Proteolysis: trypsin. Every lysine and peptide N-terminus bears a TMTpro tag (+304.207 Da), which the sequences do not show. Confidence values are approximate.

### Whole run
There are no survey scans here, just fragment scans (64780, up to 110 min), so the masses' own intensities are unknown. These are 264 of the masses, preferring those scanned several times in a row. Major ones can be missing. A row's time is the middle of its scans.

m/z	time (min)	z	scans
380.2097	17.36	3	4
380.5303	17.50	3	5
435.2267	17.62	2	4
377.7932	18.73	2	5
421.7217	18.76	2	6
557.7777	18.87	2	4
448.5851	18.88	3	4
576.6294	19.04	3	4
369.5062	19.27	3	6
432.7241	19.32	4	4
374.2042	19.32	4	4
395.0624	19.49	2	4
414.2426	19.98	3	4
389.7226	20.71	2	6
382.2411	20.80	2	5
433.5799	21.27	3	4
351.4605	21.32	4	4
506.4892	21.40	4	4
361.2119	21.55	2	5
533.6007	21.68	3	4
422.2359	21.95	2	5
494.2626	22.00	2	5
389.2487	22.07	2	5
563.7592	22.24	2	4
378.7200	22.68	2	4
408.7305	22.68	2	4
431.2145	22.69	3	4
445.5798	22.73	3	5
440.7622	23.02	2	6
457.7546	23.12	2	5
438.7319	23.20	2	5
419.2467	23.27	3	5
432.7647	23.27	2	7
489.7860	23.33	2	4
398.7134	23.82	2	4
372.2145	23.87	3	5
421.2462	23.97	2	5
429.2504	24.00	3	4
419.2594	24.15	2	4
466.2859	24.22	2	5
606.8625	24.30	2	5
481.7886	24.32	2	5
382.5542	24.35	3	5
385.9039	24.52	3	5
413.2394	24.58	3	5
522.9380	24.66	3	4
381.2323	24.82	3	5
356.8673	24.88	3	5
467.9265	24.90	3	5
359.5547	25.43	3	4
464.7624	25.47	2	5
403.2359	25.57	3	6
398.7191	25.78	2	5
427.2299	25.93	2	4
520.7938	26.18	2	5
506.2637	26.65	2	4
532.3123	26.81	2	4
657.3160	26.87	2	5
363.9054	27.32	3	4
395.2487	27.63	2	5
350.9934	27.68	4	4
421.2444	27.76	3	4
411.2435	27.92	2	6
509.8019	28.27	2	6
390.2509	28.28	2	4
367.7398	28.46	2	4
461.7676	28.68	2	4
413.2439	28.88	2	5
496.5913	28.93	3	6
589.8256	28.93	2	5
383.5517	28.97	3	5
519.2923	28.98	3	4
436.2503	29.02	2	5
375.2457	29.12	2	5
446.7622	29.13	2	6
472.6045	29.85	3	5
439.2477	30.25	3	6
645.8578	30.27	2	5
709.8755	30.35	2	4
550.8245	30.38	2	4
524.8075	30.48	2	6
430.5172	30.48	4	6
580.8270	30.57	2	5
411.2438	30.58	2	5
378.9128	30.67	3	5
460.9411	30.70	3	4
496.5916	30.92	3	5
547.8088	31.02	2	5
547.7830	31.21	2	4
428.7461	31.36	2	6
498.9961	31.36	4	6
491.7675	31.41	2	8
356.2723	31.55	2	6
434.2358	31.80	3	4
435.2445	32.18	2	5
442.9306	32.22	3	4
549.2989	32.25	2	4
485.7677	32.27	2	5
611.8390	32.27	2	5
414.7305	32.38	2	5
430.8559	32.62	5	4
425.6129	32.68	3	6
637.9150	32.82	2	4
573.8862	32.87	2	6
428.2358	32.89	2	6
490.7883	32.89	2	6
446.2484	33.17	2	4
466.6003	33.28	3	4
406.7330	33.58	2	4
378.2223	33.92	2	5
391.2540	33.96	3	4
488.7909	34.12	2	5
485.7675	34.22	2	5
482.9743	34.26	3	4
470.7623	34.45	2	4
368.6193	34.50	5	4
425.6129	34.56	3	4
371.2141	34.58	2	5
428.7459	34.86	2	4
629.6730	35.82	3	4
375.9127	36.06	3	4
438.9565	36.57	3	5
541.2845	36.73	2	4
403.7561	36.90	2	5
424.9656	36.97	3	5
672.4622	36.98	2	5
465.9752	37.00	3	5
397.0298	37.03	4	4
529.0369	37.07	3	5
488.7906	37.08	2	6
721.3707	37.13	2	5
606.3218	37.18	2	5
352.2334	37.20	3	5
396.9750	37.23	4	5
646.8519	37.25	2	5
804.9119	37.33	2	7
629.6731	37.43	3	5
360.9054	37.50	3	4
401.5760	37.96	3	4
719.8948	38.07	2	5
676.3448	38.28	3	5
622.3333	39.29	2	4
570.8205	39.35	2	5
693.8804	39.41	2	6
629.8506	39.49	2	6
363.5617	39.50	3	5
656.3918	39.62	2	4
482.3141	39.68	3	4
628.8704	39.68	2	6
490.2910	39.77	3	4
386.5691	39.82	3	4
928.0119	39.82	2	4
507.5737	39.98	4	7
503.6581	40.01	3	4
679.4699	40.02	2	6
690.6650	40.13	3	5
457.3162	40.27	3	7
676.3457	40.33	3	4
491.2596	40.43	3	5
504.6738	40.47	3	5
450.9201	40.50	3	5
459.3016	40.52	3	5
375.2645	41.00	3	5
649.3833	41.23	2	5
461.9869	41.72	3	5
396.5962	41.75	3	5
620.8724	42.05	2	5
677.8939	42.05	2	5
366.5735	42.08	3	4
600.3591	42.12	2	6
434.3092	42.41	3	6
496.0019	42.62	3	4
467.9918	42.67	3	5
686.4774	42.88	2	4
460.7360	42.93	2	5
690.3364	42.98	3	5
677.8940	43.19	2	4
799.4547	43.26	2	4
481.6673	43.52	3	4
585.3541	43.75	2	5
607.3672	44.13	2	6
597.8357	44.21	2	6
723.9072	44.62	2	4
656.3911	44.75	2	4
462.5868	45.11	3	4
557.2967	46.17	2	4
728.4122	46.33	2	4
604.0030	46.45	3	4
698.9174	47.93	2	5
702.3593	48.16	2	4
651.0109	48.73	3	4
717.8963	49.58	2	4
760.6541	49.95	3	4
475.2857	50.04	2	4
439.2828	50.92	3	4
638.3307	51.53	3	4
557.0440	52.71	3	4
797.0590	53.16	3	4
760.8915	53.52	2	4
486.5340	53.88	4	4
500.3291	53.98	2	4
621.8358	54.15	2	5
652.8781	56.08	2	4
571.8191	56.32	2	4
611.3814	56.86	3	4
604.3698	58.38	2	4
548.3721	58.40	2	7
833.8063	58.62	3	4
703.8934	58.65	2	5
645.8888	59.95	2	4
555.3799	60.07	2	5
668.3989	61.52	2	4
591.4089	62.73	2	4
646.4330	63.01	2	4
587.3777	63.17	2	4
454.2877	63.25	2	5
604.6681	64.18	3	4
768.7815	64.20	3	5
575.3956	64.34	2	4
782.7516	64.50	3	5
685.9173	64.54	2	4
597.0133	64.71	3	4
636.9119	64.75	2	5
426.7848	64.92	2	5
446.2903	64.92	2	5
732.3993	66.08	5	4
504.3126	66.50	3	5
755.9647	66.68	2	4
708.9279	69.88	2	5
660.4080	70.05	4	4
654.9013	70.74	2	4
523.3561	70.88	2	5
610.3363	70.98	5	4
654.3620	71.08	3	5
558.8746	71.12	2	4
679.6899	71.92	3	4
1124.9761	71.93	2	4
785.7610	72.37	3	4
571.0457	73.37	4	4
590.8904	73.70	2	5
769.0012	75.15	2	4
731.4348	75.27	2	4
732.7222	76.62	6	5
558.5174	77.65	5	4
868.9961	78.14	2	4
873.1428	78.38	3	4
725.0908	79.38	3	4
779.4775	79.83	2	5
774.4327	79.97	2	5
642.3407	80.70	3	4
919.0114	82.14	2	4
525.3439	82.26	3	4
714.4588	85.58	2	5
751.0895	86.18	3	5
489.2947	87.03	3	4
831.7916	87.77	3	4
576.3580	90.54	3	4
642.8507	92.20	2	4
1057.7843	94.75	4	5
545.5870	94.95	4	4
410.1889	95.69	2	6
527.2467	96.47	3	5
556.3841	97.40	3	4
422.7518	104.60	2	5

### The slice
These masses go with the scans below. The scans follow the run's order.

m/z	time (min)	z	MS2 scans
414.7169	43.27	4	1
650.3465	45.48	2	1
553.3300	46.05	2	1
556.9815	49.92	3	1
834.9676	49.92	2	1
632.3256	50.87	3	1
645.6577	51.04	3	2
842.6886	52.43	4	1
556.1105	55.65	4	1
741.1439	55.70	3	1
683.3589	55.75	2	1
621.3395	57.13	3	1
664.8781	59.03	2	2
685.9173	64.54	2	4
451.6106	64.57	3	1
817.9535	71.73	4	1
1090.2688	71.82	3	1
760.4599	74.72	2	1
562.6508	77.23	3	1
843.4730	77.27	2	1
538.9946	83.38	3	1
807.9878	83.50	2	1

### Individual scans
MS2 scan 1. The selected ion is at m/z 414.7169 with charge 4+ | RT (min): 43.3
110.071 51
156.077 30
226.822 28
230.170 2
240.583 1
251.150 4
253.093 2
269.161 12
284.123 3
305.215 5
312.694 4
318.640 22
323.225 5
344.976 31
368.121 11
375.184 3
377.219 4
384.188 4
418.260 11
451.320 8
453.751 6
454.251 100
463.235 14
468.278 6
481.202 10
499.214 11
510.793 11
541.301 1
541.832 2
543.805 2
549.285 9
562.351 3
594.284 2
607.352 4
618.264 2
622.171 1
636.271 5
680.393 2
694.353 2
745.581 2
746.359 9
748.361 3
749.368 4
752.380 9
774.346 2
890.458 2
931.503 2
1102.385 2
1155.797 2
Best hit: YRPADIHDDLH
Confidence in the match: 99%
Ion assignments: 156.077 y1; 269.161 y2; 384.188 y3; 499.214 y4; 636.271 y5; 318.640 y5(2+); 375.184 y6(2+); 468.278 b1; 312.694 b2(2+); 454.251 b5(2+); 510.793 b6(2+); 694.353 b9(2+); 463.235 b9(3+); 251.150 y2-H2O; 481.202 y4-H2O; 618.264 y5-H2O; 607.352 b2-NH3; 253.093 int HD; 284.123 int PAD; 368.121 int HDD; 110.071 immonium H; 305.215 whole tag

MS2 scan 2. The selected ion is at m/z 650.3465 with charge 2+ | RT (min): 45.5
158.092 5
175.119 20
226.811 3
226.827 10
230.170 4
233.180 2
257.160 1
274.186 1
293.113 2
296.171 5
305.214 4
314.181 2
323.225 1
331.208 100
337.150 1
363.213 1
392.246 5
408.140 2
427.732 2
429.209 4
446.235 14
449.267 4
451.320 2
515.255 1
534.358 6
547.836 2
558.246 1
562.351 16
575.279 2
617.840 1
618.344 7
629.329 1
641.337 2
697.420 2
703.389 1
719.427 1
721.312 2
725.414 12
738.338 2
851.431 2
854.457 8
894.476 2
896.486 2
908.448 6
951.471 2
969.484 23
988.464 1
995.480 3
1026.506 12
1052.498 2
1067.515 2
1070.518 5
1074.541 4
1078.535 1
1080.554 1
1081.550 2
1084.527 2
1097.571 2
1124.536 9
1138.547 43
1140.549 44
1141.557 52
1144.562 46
Best hit: SGLYEDGVR
Confidence in the match: 99%
Ion assignments: 175.119 y1; 274.186 y2; 331.208 y3; 446.235 y4; 575.279 y5; 738.338 y6; 851.431 y7; 908.448 y8; 392.246 b1; 449.267 b2; 562.351 b3; 725.414 b4; 854.457 b5; 969.484 b6; 1026.506 b7; 158.092 y1-NH3; 257.160 y2-NH3; 314.181 y3-NH3; 429.209 y4-NH3; 558.246 y5-NH3; 721.312 y6-NH3; 951.471 b6-H2O; 534.358 a3; 697.420 a4; 641.337 parent-H2O(2+); 293.113 int YE; 408.140 int YED; 305.214 whole tag

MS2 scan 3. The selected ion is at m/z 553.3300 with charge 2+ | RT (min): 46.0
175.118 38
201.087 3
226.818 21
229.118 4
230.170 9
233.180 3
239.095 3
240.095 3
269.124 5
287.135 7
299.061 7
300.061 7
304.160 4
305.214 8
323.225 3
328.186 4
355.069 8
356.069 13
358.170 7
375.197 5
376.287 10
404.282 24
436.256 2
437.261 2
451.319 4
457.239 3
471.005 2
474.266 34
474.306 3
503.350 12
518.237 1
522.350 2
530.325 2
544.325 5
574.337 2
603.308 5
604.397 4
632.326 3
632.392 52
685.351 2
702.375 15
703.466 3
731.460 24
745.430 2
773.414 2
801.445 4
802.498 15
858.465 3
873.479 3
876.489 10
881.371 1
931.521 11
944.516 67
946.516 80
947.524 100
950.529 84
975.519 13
Best hit: VVEVAER
Confidence in the match: 99%
Ion assignments: 175.118 y1; 304.160 y2; 375.197 y3; 474.266 y4; 603.308 y5; 702.375 y6; 404.282 b1; 503.350 b2; 632.392 b3; 731.460 b4; 802.498 b5; 287.135 y2-NH3; 358.170 y3-NH3; 457.239 y4-NH3; 685.351 y6-NH3; 376.287 a1; 604.397 a3; 703.466 a4; 544.325 parent-H2O(2+); 328.186 int VEV; 305.214 whole tag

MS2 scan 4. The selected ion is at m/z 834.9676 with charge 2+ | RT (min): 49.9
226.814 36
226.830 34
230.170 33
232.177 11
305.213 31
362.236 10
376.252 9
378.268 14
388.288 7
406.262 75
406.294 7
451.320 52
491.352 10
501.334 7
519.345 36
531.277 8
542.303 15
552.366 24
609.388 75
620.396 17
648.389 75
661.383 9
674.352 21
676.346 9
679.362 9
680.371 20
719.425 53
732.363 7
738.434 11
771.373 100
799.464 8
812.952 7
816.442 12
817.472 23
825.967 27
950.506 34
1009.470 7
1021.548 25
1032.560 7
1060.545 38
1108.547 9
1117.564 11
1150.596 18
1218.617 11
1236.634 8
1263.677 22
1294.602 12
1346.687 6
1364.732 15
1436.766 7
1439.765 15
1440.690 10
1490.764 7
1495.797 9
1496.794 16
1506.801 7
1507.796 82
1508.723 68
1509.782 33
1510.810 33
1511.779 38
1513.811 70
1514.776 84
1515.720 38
Best hit: TLEADPEGTK
Confidence in the match: 99%
Ion assignments: 451.320 y1; 552.366 y2; 609.388 y3; 738.434 y4; 950.506 y6; 1021.548 y7; 1150.596 y8; 1263.677 y9; 406.262 b1; 519.345 b2; 648.389 b3; 719.425 b4; 1060.545 b7; 1117.564 b8; 1218.617 b9; 817.472 y5-H2O; 501.334 b2-H2O; 816.442 b5-H2O; 378.268 a1; 491.352 a2; 620.396 a3; 825.967 parent-H2O(2+); 305.213 whole tag
Likely co-fragmented peptide: AGEVYNLGGNSER/2 at m/z 835.43, with 661.383 b4; 732.363 y7; 1009.470 y9; 1294.602 y12

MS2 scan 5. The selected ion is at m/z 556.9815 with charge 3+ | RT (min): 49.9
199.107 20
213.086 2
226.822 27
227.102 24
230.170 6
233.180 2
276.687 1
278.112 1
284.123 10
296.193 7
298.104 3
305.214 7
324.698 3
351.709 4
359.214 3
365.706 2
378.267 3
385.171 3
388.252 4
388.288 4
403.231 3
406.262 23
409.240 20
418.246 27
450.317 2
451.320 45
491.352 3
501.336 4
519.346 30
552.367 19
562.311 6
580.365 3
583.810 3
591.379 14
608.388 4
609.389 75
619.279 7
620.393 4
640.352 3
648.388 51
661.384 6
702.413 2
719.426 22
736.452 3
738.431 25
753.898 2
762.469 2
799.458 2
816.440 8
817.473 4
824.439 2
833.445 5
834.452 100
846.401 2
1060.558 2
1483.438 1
Same neutral mass as scan 4, in a different charge state and at about the same time. Shared peaks include that scan's b1, b2, b3, b4, y1, y2, y3 and y4.
Best hit: TLEADPEGTK
Confidence in the match: 99%
Ion assignments: 451.320 y1; 552.367 y2; 276.687 y2(2+); 609.389 y3; 738.431 y4; 418.246 y5(2+); 406.262 b1; 519.346 b2; 648.388 b3; 719.426 b4; 834.452 b5; 591.379 y3-H2O; 296.193 y3-H2O(2+); 817.473 y5-H2O; 409.240 y5-H2O(2+); 501.336 b2-H2O; 816.440 b5-H2O; 378.267 a1; 491.352 a2; 620.393 a3; 199.107 int PE-CO; 213.086 int DP; 227.102 int PE; 284.123 int ADP; 385.171 int PEGT; 305.214 whole tag
Likely co-fragmented peptide: AGEVYNLGGNSER/3 at m/z 557.29, with 562.311 b3; 619.279 y6; 661.384 b4; 846.401 y8

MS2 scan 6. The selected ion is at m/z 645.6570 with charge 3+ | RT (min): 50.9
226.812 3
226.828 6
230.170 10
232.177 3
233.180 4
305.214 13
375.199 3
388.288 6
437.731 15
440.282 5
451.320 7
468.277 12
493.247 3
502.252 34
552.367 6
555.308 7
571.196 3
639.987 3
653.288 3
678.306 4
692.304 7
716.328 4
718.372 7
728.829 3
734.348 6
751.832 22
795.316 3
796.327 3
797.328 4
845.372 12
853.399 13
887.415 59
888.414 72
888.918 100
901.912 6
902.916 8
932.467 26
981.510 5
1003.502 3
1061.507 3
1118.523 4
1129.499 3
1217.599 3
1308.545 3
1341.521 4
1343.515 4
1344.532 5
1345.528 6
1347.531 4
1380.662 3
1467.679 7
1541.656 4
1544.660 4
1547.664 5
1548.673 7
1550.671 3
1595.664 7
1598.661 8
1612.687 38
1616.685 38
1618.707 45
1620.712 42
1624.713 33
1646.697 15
Best hit: YSYVDENGETK with a sodium ion in place of a proton (+21.982 Da); the site is not settled
Confidence in the match: 90%
Ion assignments: 451.320 y1; 552.367 y2; 437.731 y5(2+); 1003.502 y6; 502.252 y6(2+); 1118.523 y7; 1217.599 y8; 1380.662 y9; 1467.679 y10; 734.348 y10(2+); 468.277 b1; 555.308 b2; 718.372 b3; 932.467 b5; 1061.507 b6; 493.247 y6-H2O(2+); 440.282 a1; 639.987 parent-NH3(3+); 305.214 whole tag

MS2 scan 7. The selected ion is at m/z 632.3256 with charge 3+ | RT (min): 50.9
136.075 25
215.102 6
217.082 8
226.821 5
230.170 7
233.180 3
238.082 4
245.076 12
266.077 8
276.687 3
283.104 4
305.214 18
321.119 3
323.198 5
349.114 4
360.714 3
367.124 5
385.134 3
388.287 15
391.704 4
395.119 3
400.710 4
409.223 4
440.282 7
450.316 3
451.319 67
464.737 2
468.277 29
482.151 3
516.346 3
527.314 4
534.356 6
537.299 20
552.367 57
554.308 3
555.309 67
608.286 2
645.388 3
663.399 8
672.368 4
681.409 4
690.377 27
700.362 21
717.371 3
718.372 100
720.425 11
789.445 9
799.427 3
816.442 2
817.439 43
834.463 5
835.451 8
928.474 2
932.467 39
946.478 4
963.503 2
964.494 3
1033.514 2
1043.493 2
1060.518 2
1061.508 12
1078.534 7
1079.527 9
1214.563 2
Relative to scan 6, the neutral mass is about 39.99 Da lighter. Shared peaks include that scan's b1, b2, b3, b5, b6, y1 and y2. Shifted by that mass: that scan's y6 to 963.503, y7 to 1078.534.
Best hit: YSYVDENGE[-18.0106]TK
Confidence in the match: 75%
Competing matches: YSYVDENGET[-18.0106]K (5%)
The peaks do not settle the modification site.
Ion assignments for the first candidate: 451.319 y1; 552.367 y2; 276.687 y2(2+); 663.399 y3; 720.425 y4; 360.714 y4(2+); 834.463 y5; 963.503 y6; 1078.534 y7; 468.277 b1; 555.309 b2; 718.372 b3; 817.439 b4; 932.467 b5; 1061.508 b6; 534.356 y2-H2O; 645.388 y3-H2O; 323.198 y3-H2O(2+); 409.223 y5-NH3(2+); 946.478 y6-NH3; 1060.518 y7-H2O; 537.299 b2-H2O; 700.362 b3-H2O; 799.427 b4-H2O; 1043.493 b6-H2O; 1214.563 b8-H2O; 440.282 a1; 527.314 a2; 690.377 a3; 789.445 a4; 1033.514 a6; 215.102 int VD; 217.082 int DE-CO; 245.076 int DE; 283.104 int NGE[-18.0106]; 136.075 immonium Y; 305.214 whole tag

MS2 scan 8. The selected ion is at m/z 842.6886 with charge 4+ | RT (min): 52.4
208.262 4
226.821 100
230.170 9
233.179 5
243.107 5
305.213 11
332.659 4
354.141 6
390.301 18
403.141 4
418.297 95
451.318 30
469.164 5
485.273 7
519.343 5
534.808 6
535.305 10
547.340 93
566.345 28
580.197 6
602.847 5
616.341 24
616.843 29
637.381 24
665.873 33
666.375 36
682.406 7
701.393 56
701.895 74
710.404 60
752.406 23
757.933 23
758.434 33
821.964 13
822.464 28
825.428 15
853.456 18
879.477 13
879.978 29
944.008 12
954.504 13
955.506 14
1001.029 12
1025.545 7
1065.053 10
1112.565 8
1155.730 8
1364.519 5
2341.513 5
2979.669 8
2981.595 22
Best hit: IHREEVYVAIQDQNQQSATTDADK
Confidence in the match: 99%
Ion assignments: 451.318 y1; 566.345 y2; 637.381 y3; 752.406 y4; 853.456 y5; 954.504 y6; 1025.545 y7; 1112.565 y8; 418.297 b1; 485.273 b5(2+); 534.808 b6(2+); 616.341 b7(2+); 665.873 b8(2+); 701.393 b9(2+); 757.933 b10(2+); 821.964 b11(2+); 879.477 b12(2+); 390.301 a1; 403.141 int TDAD; 305.213 whole tag; 616.843 b7(2+)+i; 666.375 b8(2+)+i; 701.895 b9(2+)+i; 758.434 b10(2+)+i; 955.506 y6+i

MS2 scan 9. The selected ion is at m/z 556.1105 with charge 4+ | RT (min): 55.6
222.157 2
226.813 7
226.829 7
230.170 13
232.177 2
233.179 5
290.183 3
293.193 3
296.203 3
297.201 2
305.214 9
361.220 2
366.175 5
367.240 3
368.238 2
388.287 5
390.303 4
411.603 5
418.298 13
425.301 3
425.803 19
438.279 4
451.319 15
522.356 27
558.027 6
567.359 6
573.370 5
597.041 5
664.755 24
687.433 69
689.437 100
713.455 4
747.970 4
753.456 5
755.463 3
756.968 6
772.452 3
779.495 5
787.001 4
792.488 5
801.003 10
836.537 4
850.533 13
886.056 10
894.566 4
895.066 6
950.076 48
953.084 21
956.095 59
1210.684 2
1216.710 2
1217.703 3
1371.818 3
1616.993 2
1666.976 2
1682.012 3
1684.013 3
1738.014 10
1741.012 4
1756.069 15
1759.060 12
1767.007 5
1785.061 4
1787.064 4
Best hit: IKPERPLSAVAK
Confidence in the match: 99%
Ion assignments: 451.319 y1; 522.356 y2; 779.495 y5; 573.370 y8(2+); 1371.818 y10; 418.298 b1; 425.803 b2(2+); 411.603 b5(3+); 801.003 b9(2+); 850.533 b10(2+); 567.359 b10(3+); 886.056 b11(2+); 438.279 y6-NH3(2+); 713.455 b7-NH3(2+); 756.968 b8-NH3(2+); 792.488 b9-NH3(2+); 390.303 a1; 305.214 whole tag

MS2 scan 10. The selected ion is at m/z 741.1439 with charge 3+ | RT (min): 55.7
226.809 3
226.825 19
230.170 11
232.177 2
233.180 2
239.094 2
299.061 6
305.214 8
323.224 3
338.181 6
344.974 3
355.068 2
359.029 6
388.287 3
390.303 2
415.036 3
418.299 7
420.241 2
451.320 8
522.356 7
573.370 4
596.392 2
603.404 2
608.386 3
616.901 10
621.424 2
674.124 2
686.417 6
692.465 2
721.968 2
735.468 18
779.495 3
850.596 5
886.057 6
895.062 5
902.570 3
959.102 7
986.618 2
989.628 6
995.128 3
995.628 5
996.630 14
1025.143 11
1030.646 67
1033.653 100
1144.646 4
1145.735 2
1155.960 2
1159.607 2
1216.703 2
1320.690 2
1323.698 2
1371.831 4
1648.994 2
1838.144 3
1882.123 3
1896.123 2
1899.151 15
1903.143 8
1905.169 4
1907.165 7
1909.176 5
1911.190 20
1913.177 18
The same neutral mass as scan 9, at another charge and at about the same time. Recurring here: that scan's b1, b11(2+), y1, y2, y5, y8(2+) and y10.
Best hit: IKPERPLSAVAK
Confidence in the match: 99%
Ion assignments: 451.320 y1; 522.356 y2; 621.424 y3; 692.465 y4; 779.495 y5; 989.628 y7; 1145.735 y8; 573.370 y8(2+); 1371.831 y10; 686.417 y10(2+); 902.570 y11(2+); 418.299 b1; 850.596 b2; 616.901 b5(2+); 721.968 b7(2+); 886.057 b11(2+); 608.386 b5-NH3(2+); 390.303 a1; 735.468 parent-NH3(3+); 305.214 whole tag

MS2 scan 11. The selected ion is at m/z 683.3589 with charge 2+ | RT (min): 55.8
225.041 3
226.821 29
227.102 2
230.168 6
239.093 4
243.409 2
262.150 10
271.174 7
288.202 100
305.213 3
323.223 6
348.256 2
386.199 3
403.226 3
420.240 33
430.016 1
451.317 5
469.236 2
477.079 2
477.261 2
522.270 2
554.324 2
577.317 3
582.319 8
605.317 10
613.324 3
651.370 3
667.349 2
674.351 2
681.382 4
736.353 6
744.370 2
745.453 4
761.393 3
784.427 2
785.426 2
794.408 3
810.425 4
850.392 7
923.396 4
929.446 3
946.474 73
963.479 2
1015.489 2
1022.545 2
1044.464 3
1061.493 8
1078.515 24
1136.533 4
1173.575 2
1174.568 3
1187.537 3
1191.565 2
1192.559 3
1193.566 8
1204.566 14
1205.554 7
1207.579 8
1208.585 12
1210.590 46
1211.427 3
Best hit: N[+0.9840]GQMNLDLR
Confidence in the match: 99%
Ion assignments: 288.202 y2; 403.226 y3; 761.393 y6; 946.474 y8; 420.240 b1; 477.261 b2; 605.317 b3; 736.353 b4; 850.392 b5; 963.479 b6; 1078.515 b7; 271.174 y2-NH3; 386.199 y3-NH3; 613.324 y5-NH3; 744.370 y6-NH3; 929.446 y8-NH3; 1061.493 b7-NH3; 1173.575 b8-H2O; 1174.568 b8-NH3; 577.317 a3; 674.351 parent-H2O(2+); 305.213 whole tag

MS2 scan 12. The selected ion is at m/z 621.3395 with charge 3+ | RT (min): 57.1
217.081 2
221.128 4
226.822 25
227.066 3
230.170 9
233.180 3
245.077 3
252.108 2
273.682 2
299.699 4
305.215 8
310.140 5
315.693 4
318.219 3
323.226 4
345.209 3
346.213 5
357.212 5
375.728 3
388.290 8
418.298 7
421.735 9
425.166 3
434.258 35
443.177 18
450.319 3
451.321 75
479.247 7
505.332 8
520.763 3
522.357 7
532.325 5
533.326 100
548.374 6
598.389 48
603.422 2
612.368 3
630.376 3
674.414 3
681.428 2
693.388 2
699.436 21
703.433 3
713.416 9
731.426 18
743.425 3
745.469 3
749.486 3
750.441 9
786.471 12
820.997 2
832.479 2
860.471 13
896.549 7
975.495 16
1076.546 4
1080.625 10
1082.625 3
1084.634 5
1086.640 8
Best hit: EVPTEDTSTFK
Confidence in the match: 99%
Ion assignments: 451.321 y1; 598.389 y2; 299.699 y2(2+); 699.436 y3; 786.471 y4; 434.258 b1; 533.326 b2; 630.376 b3; 731.426 b4; 860.471 b5; 975.495 b6; 1076.546 b7; 681.428 y3-H2O; 612.368 b3-H2O; 713.416 b4-H2O; 505.332 a2; 703.433 a4; 832.479 a5; 217.081 int DT; 227.066 int ED-H2O; 245.077 int ED; 443.177 int PTED; 305.215 whole tag

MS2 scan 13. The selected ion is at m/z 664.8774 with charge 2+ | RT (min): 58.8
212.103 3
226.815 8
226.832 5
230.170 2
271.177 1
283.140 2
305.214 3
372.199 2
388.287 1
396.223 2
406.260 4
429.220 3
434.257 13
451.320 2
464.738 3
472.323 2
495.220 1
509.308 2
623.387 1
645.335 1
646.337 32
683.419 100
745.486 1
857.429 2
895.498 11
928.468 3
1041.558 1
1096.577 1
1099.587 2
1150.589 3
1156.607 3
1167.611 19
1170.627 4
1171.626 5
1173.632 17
Best hit: EPDPNALLR
Confidence in the match: 99%
Ion assignments: 472.323 y4; 683.419 y6; 895.498 y8; 434.257 b1; 646.337 b3; 857.429 b5; 928.468 b6; 1041.558 b7; 271.177 y2-NH3; 406.260 a1; 212.103 int PN; 283.140 int PNA; 396.223 int PNAL; 495.220 int PDPNA; 509.308 int PNALL; 305.214 whole tag

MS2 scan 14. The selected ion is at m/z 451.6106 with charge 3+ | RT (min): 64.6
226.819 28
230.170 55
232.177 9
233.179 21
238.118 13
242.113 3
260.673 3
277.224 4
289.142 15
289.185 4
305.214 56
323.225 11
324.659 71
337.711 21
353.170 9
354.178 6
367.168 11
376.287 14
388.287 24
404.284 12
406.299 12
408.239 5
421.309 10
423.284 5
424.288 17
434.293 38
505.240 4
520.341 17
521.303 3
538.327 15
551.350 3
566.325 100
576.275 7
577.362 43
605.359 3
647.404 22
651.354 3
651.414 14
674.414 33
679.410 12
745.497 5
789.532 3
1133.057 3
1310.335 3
Best hit: FNIPGS[-18.0106]K
Confidence in the match: 90%
Ion assignments: 520.341 y2; 260.673 y2(2+); 577.362 y3; 289.185 y3(2+); 674.414 y4; 337.711 y4(2+); 566.325 b2; 679.410 b3; 434.293 y1-NH3; 424.288 a1; 538.327 a2; 651.414 a3; 305.214 whole tag

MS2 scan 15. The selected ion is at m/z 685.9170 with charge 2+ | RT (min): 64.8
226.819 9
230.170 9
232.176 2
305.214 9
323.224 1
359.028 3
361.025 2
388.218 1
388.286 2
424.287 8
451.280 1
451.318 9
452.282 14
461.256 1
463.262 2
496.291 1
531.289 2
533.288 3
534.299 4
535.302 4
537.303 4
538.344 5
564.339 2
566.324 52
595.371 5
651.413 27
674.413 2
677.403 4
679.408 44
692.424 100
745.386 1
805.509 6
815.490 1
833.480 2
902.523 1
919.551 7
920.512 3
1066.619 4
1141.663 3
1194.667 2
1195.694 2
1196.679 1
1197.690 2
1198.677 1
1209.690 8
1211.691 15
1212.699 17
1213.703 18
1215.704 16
Against scan 14, this peptide measures about 18.01 Da heavier. The peaks in common include scan 14's b2 and b3. Shifted by that mass: that scan's y3 to 595.371, y4 to 692.424.
Best hit: FNIPGSK
Confidence in the match: 99%
Ion assignments: 451.318 y1; 595.371 y3; 692.424 y4; 805.509 y5; 919.551 y6; 452.282 b1; 566.324 b2; 679.408 b3; 833.480 b5; 920.512 b6; 674.413 y4-H2O; 424.287 a1; 651.413 a3; 677.403 parent-NH3(2+); 305.214 whole tag

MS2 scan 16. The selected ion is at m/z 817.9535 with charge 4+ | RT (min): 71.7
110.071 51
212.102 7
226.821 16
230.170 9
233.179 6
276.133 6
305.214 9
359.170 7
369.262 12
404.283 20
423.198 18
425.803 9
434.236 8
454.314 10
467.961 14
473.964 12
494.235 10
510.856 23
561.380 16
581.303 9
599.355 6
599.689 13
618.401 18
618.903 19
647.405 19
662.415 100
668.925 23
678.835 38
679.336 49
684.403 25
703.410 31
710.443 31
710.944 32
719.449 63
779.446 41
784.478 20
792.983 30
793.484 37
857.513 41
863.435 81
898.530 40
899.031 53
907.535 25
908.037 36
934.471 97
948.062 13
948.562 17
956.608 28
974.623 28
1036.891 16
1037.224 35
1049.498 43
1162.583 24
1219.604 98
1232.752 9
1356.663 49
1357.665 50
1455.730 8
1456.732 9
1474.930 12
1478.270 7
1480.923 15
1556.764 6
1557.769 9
Best hit: KLGLTNTTFQTVHGLDAPGQFSTAR
Confidence in the match: 99%
Ion assignments: 434.236 y4; 581.303 y5; 863.435 y8; 934.471 y9; 1049.498 y10; 1162.583 y11; 1219.604 y12; 1356.663 y13; 678.835 y13(2+); 1455.730 y14; 369.262 b1(2+); 425.803 b2(2+); 454.314 b3(2+); 510.856 b4(2+); 561.380 b5(2+); 618.401 b6(2+); 668.925 b7(2+); 719.449 b8(2+); 792.983 b9(2+); 907.535 b11(2+); 710.443 b8-H2O(2+); 898.530 b11-H2O(2+); 948.062 b12-H2O(2+); 948.562 b12-NH3(2+); 276.133 int FQ; 423.198 int HGLD; 110.071 immonium H; 305.214 whole tag; 618.903 b6(2+)+i; 679.336 y13(2+)+i; 710.944 b8-H2O(2+)+i; 793.484 b9(2+)+i; 899.031 b11-H2O(2+)+i; 908.037 b11(2+)+i; 1357.665 y13+i; 1456.732 y14+i
Likely co-fragmented peptide: VSGVLTIPNK/2 at m/z 818.52, with 647.405 b4; 662.415 y3; 974.623 b7; 1232.752 y9

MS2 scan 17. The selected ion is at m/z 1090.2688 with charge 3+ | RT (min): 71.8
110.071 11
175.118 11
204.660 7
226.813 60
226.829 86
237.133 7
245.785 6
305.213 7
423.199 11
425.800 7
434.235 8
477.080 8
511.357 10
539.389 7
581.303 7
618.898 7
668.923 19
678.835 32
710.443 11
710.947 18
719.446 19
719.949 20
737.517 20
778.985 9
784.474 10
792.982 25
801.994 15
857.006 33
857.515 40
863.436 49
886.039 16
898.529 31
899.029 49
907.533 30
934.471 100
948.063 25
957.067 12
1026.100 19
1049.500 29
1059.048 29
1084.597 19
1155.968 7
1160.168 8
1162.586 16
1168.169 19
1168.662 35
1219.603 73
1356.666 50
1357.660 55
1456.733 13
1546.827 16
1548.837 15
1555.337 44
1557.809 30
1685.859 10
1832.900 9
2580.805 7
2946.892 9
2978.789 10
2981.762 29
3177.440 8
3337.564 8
Same neutral mass as scan 16, at another charge and at about the same time. Recurring here: that scan's y5, y8, y9, y10, y11, y12, y13 and y13(2+).
Best hit: KLGLTNTTFQTVHGLDAPGQFSTAR
Confidence in the match: 99%
Ion assignments: 175.118 y1; 434.235 y4; 581.303 y5; 863.436 y8; 934.471 y9; 1049.500 y10; 1162.586 y11; 1219.603 y12; 1356.666 y13; 678.835 y13(2+); 737.517 b1; 425.800 b2(2+); 668.923 b7(2+); 719.446 b8(2+); 792.982 b9(2+); 857.006 b10(2+); 907.533 b11(2+); 957.067 b12(2+); 1168.169 b16(2+); 710.443 b8-H2O(2+); 784.474 b9-NH3(2+); 898.529 b11-H2O(2+); 899.029 b11-NH3(2+); 948.063 b12-H2O(2+); 1084.597 parent-NH3(3+); 237.133 int VH; 423.199 int HGLD; 110.071 immonium H; 305.213 whole tag; 710.947 b8-H2O(2+)+i; 719.949 b8(2+)+i; 857.515 b10(2+)+i; 1168.662 b16(2+)+i; 1357.660 y13+i

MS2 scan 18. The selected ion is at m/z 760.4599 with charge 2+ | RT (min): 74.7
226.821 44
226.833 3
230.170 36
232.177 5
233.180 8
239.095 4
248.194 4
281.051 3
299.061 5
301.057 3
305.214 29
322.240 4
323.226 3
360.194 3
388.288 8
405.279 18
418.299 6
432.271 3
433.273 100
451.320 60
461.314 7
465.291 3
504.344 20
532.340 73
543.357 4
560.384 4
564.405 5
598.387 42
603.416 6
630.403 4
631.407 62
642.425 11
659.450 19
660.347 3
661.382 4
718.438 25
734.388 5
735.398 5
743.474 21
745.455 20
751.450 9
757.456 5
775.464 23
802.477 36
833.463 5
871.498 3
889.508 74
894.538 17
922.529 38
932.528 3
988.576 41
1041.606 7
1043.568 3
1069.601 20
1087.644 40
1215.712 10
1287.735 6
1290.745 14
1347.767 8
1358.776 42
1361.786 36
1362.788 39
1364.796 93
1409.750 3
Best hit: QVVSGFFK
Confidence in the match: 99%
Ion assignments: 451.320 y1; 598.387 y2; 745.455 y3; 802.477 y4; 889.508 y5; 988.576 y6; 1087.644 y7; 433.273 b1; 532.340 b2; 631.407 b3; 718.438 b4; 775.464 b5; 922.529 b6; 1069.601 b7; 871.498 y5-H2O; 757.456 b5-H2O; 405.279 a1; 504.344 a2; 603.416 a3; 894.538 a6; 1041.606 a7; 751.450 parent-H2O(2+); 305.214 whole tag

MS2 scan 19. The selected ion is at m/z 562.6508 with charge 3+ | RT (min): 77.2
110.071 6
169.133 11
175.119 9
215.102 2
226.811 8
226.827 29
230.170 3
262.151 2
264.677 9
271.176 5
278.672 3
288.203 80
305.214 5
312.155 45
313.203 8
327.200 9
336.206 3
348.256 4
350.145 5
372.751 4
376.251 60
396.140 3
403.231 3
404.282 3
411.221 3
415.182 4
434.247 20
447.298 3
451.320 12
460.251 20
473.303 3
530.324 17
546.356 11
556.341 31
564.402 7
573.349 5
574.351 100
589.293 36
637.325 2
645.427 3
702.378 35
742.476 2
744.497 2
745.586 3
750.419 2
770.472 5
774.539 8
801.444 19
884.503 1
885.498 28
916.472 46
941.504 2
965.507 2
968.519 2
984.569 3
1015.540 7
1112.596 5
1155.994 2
Best hit: APTPVDVIEGDIR
Confidence in the match: 99%
Ion assignments: 175.119 y1; 288.203 y2; 403.231 y3; 460.251 y4; 589.293 y5; 702.378 y6; 801.444 y7; 916.472 y8; 1015.540 y9; 1112.596 y10; 376.251 b1; 473.303 b2; 574.351 b3; 770.472 b5; 885.498 b6; 984.569 b7; 271.176 y2-NH3; 556.341 b3-H2O; 348.256 a1; 546.356 a3; 742.476 a5; 215.102 int VD; 312.155 int PVD; 411.221 int PVDV; 415.182 int IEGD; 305.214 whole tag

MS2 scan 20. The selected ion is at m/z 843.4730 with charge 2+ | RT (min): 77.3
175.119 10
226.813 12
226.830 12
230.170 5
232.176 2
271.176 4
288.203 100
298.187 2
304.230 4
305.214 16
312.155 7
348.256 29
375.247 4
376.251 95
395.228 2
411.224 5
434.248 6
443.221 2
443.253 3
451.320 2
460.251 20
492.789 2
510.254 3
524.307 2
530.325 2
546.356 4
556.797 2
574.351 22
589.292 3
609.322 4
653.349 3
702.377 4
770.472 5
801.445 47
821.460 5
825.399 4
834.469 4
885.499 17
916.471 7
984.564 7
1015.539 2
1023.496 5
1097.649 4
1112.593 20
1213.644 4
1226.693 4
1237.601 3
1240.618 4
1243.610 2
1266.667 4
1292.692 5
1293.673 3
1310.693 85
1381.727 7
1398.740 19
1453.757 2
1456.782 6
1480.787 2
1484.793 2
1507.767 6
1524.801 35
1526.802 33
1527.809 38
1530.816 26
The same neutral mass as scan 19, in a different charge state and at about the same time. Recurring here: scan 19's y2, y4, y5, y6, y7, y8, y9 and y10.
Best hit: APTPVDVIEGDIR
Confidence in the match: 99%
Ion assignments: 175.119 y1; 288.203 y2; 460.251 y4; 589.292 y5; 702.377 y6; 801.445 y7; 916.471 y8; 1015.539 y9; 1112.593 y10; 556.797 y10(2+); 1213.644 y11; 1310.693 y12; 376.251 b1; 574.351 b3; 770.472 b5; 885.499 b6; 984.564 b7; 1097.649 b8; 1226.693 b9; 1398.740 b11; 271.176 y2-NH3; 443.221 y4-NH3; 1292.692 y12-H2O; 1293.673 y12-NH3; 348.256 a1; 546.356 a3; 834.469 parent-H2O(2+); 312.155 int PVD; 395.228 int PTPV; 411.224 int PVDV; 510.254 int PTPVD; 524.307 int PVDVI; 609.322 int PTPVDV; 653.349 int PVDVIE; 305.214 whole tag

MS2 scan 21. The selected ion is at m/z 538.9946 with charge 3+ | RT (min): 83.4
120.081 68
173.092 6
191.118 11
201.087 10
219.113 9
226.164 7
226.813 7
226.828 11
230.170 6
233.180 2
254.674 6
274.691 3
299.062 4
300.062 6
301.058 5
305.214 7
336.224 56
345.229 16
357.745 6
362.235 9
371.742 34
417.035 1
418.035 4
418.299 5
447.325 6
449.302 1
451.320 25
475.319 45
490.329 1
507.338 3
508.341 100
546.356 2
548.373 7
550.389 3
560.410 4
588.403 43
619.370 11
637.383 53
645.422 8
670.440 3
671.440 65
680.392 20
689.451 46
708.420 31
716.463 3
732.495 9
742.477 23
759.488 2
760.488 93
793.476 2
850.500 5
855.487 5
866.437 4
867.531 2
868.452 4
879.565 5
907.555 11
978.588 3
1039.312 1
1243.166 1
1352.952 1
Best hit: GLLTAFAEGK
Confidence in the match: 99%
Ion assignments: 451.320 y1; 226.164 y1(2+); 508.341 y2; 254.674 y2(2+); 637.383 y3; 708.420 y4; 855.487 y5; 362.235 b1; 475.319 b2; 588.403 b3; 689.451 b4; 760.488 b5; 907.555 b6; 978.588 b7; 490.329 y2-H2O; 619.370 y3-H2O; 671.440 b4-H2O; 742.477 b5-H2O; 447.325 a2; 560.410 a3; 732.495 a5; 879.565 a6; 173.092 int TA; 191.118 int AF-CO; 201.087 int AE; 219.113 int AF; 120.081 immonium F; 305.214 whole tag

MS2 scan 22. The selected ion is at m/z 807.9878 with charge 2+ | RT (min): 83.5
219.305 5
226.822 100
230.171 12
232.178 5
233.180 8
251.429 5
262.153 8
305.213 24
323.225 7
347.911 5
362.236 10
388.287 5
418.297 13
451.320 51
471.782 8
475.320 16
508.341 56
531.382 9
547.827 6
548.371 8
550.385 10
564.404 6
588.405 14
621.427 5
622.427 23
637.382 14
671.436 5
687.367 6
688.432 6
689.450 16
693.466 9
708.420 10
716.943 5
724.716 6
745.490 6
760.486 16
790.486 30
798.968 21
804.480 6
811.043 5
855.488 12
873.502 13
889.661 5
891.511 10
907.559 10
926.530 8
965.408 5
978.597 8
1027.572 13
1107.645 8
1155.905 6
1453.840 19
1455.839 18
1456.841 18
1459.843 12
Same neutral mass as scan 21, in a different charge state and at about the same time. Recurring here: that scan's b5, b6, b7, y1, y2, y3, y4 and y5.
Best hit: GLLTAFAEGK
Confidence in the match: 99%
Ion assignments: 451.320 y1; 508.341 y2; 637.382 y3; 708.420 y4; 855.488 y5; 926.530 y6; 1027.572 y7; 362.236 b1; 475.320 b2; 588.405 b3; 689.450 b4; 760.486 b5; 907.559 b6; 978.597 b7; 1107.645 b8; 671.436 b4-H2O; 305.213 whole tag

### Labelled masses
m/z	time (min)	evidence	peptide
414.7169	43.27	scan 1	YRPADIHDDLH
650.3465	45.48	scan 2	SGLYEDGVR
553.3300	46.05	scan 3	VVEVAER
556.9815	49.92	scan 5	TLEADPEGTK
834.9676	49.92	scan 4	TLEADPEGTK
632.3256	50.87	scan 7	YSYVDENGE[-18.0106]TK (site uncertain)
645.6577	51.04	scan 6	YSYVDENGETK + a sodium ion in place of a proton (+21.982 Da) (site open)
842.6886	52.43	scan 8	IHREEVYVAIQDQNQQSATTDADK
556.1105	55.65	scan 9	IKPERPLSAVAK
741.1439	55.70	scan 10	IKPERPLSAVAK
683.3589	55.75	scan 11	N[+0.9840]GQMNLDLR
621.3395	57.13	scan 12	EVPTEDTSTFK
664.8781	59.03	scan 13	EPDPNALLR
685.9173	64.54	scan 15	FNIPGSK
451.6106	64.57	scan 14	FNIPGS[-18.0106]K
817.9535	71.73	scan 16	KLGLTNTTFQTVHGLDAPGQFSTAR
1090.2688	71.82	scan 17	KLGLTNTTFQTVHGLDAPGQFSTAR
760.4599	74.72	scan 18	QVVSGFFK
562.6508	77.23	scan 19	APTPVDVIEGDIR
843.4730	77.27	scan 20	APTPVDVIEGDIR
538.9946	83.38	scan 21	GLLTAFAEGK
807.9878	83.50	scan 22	GLLTAFAEGK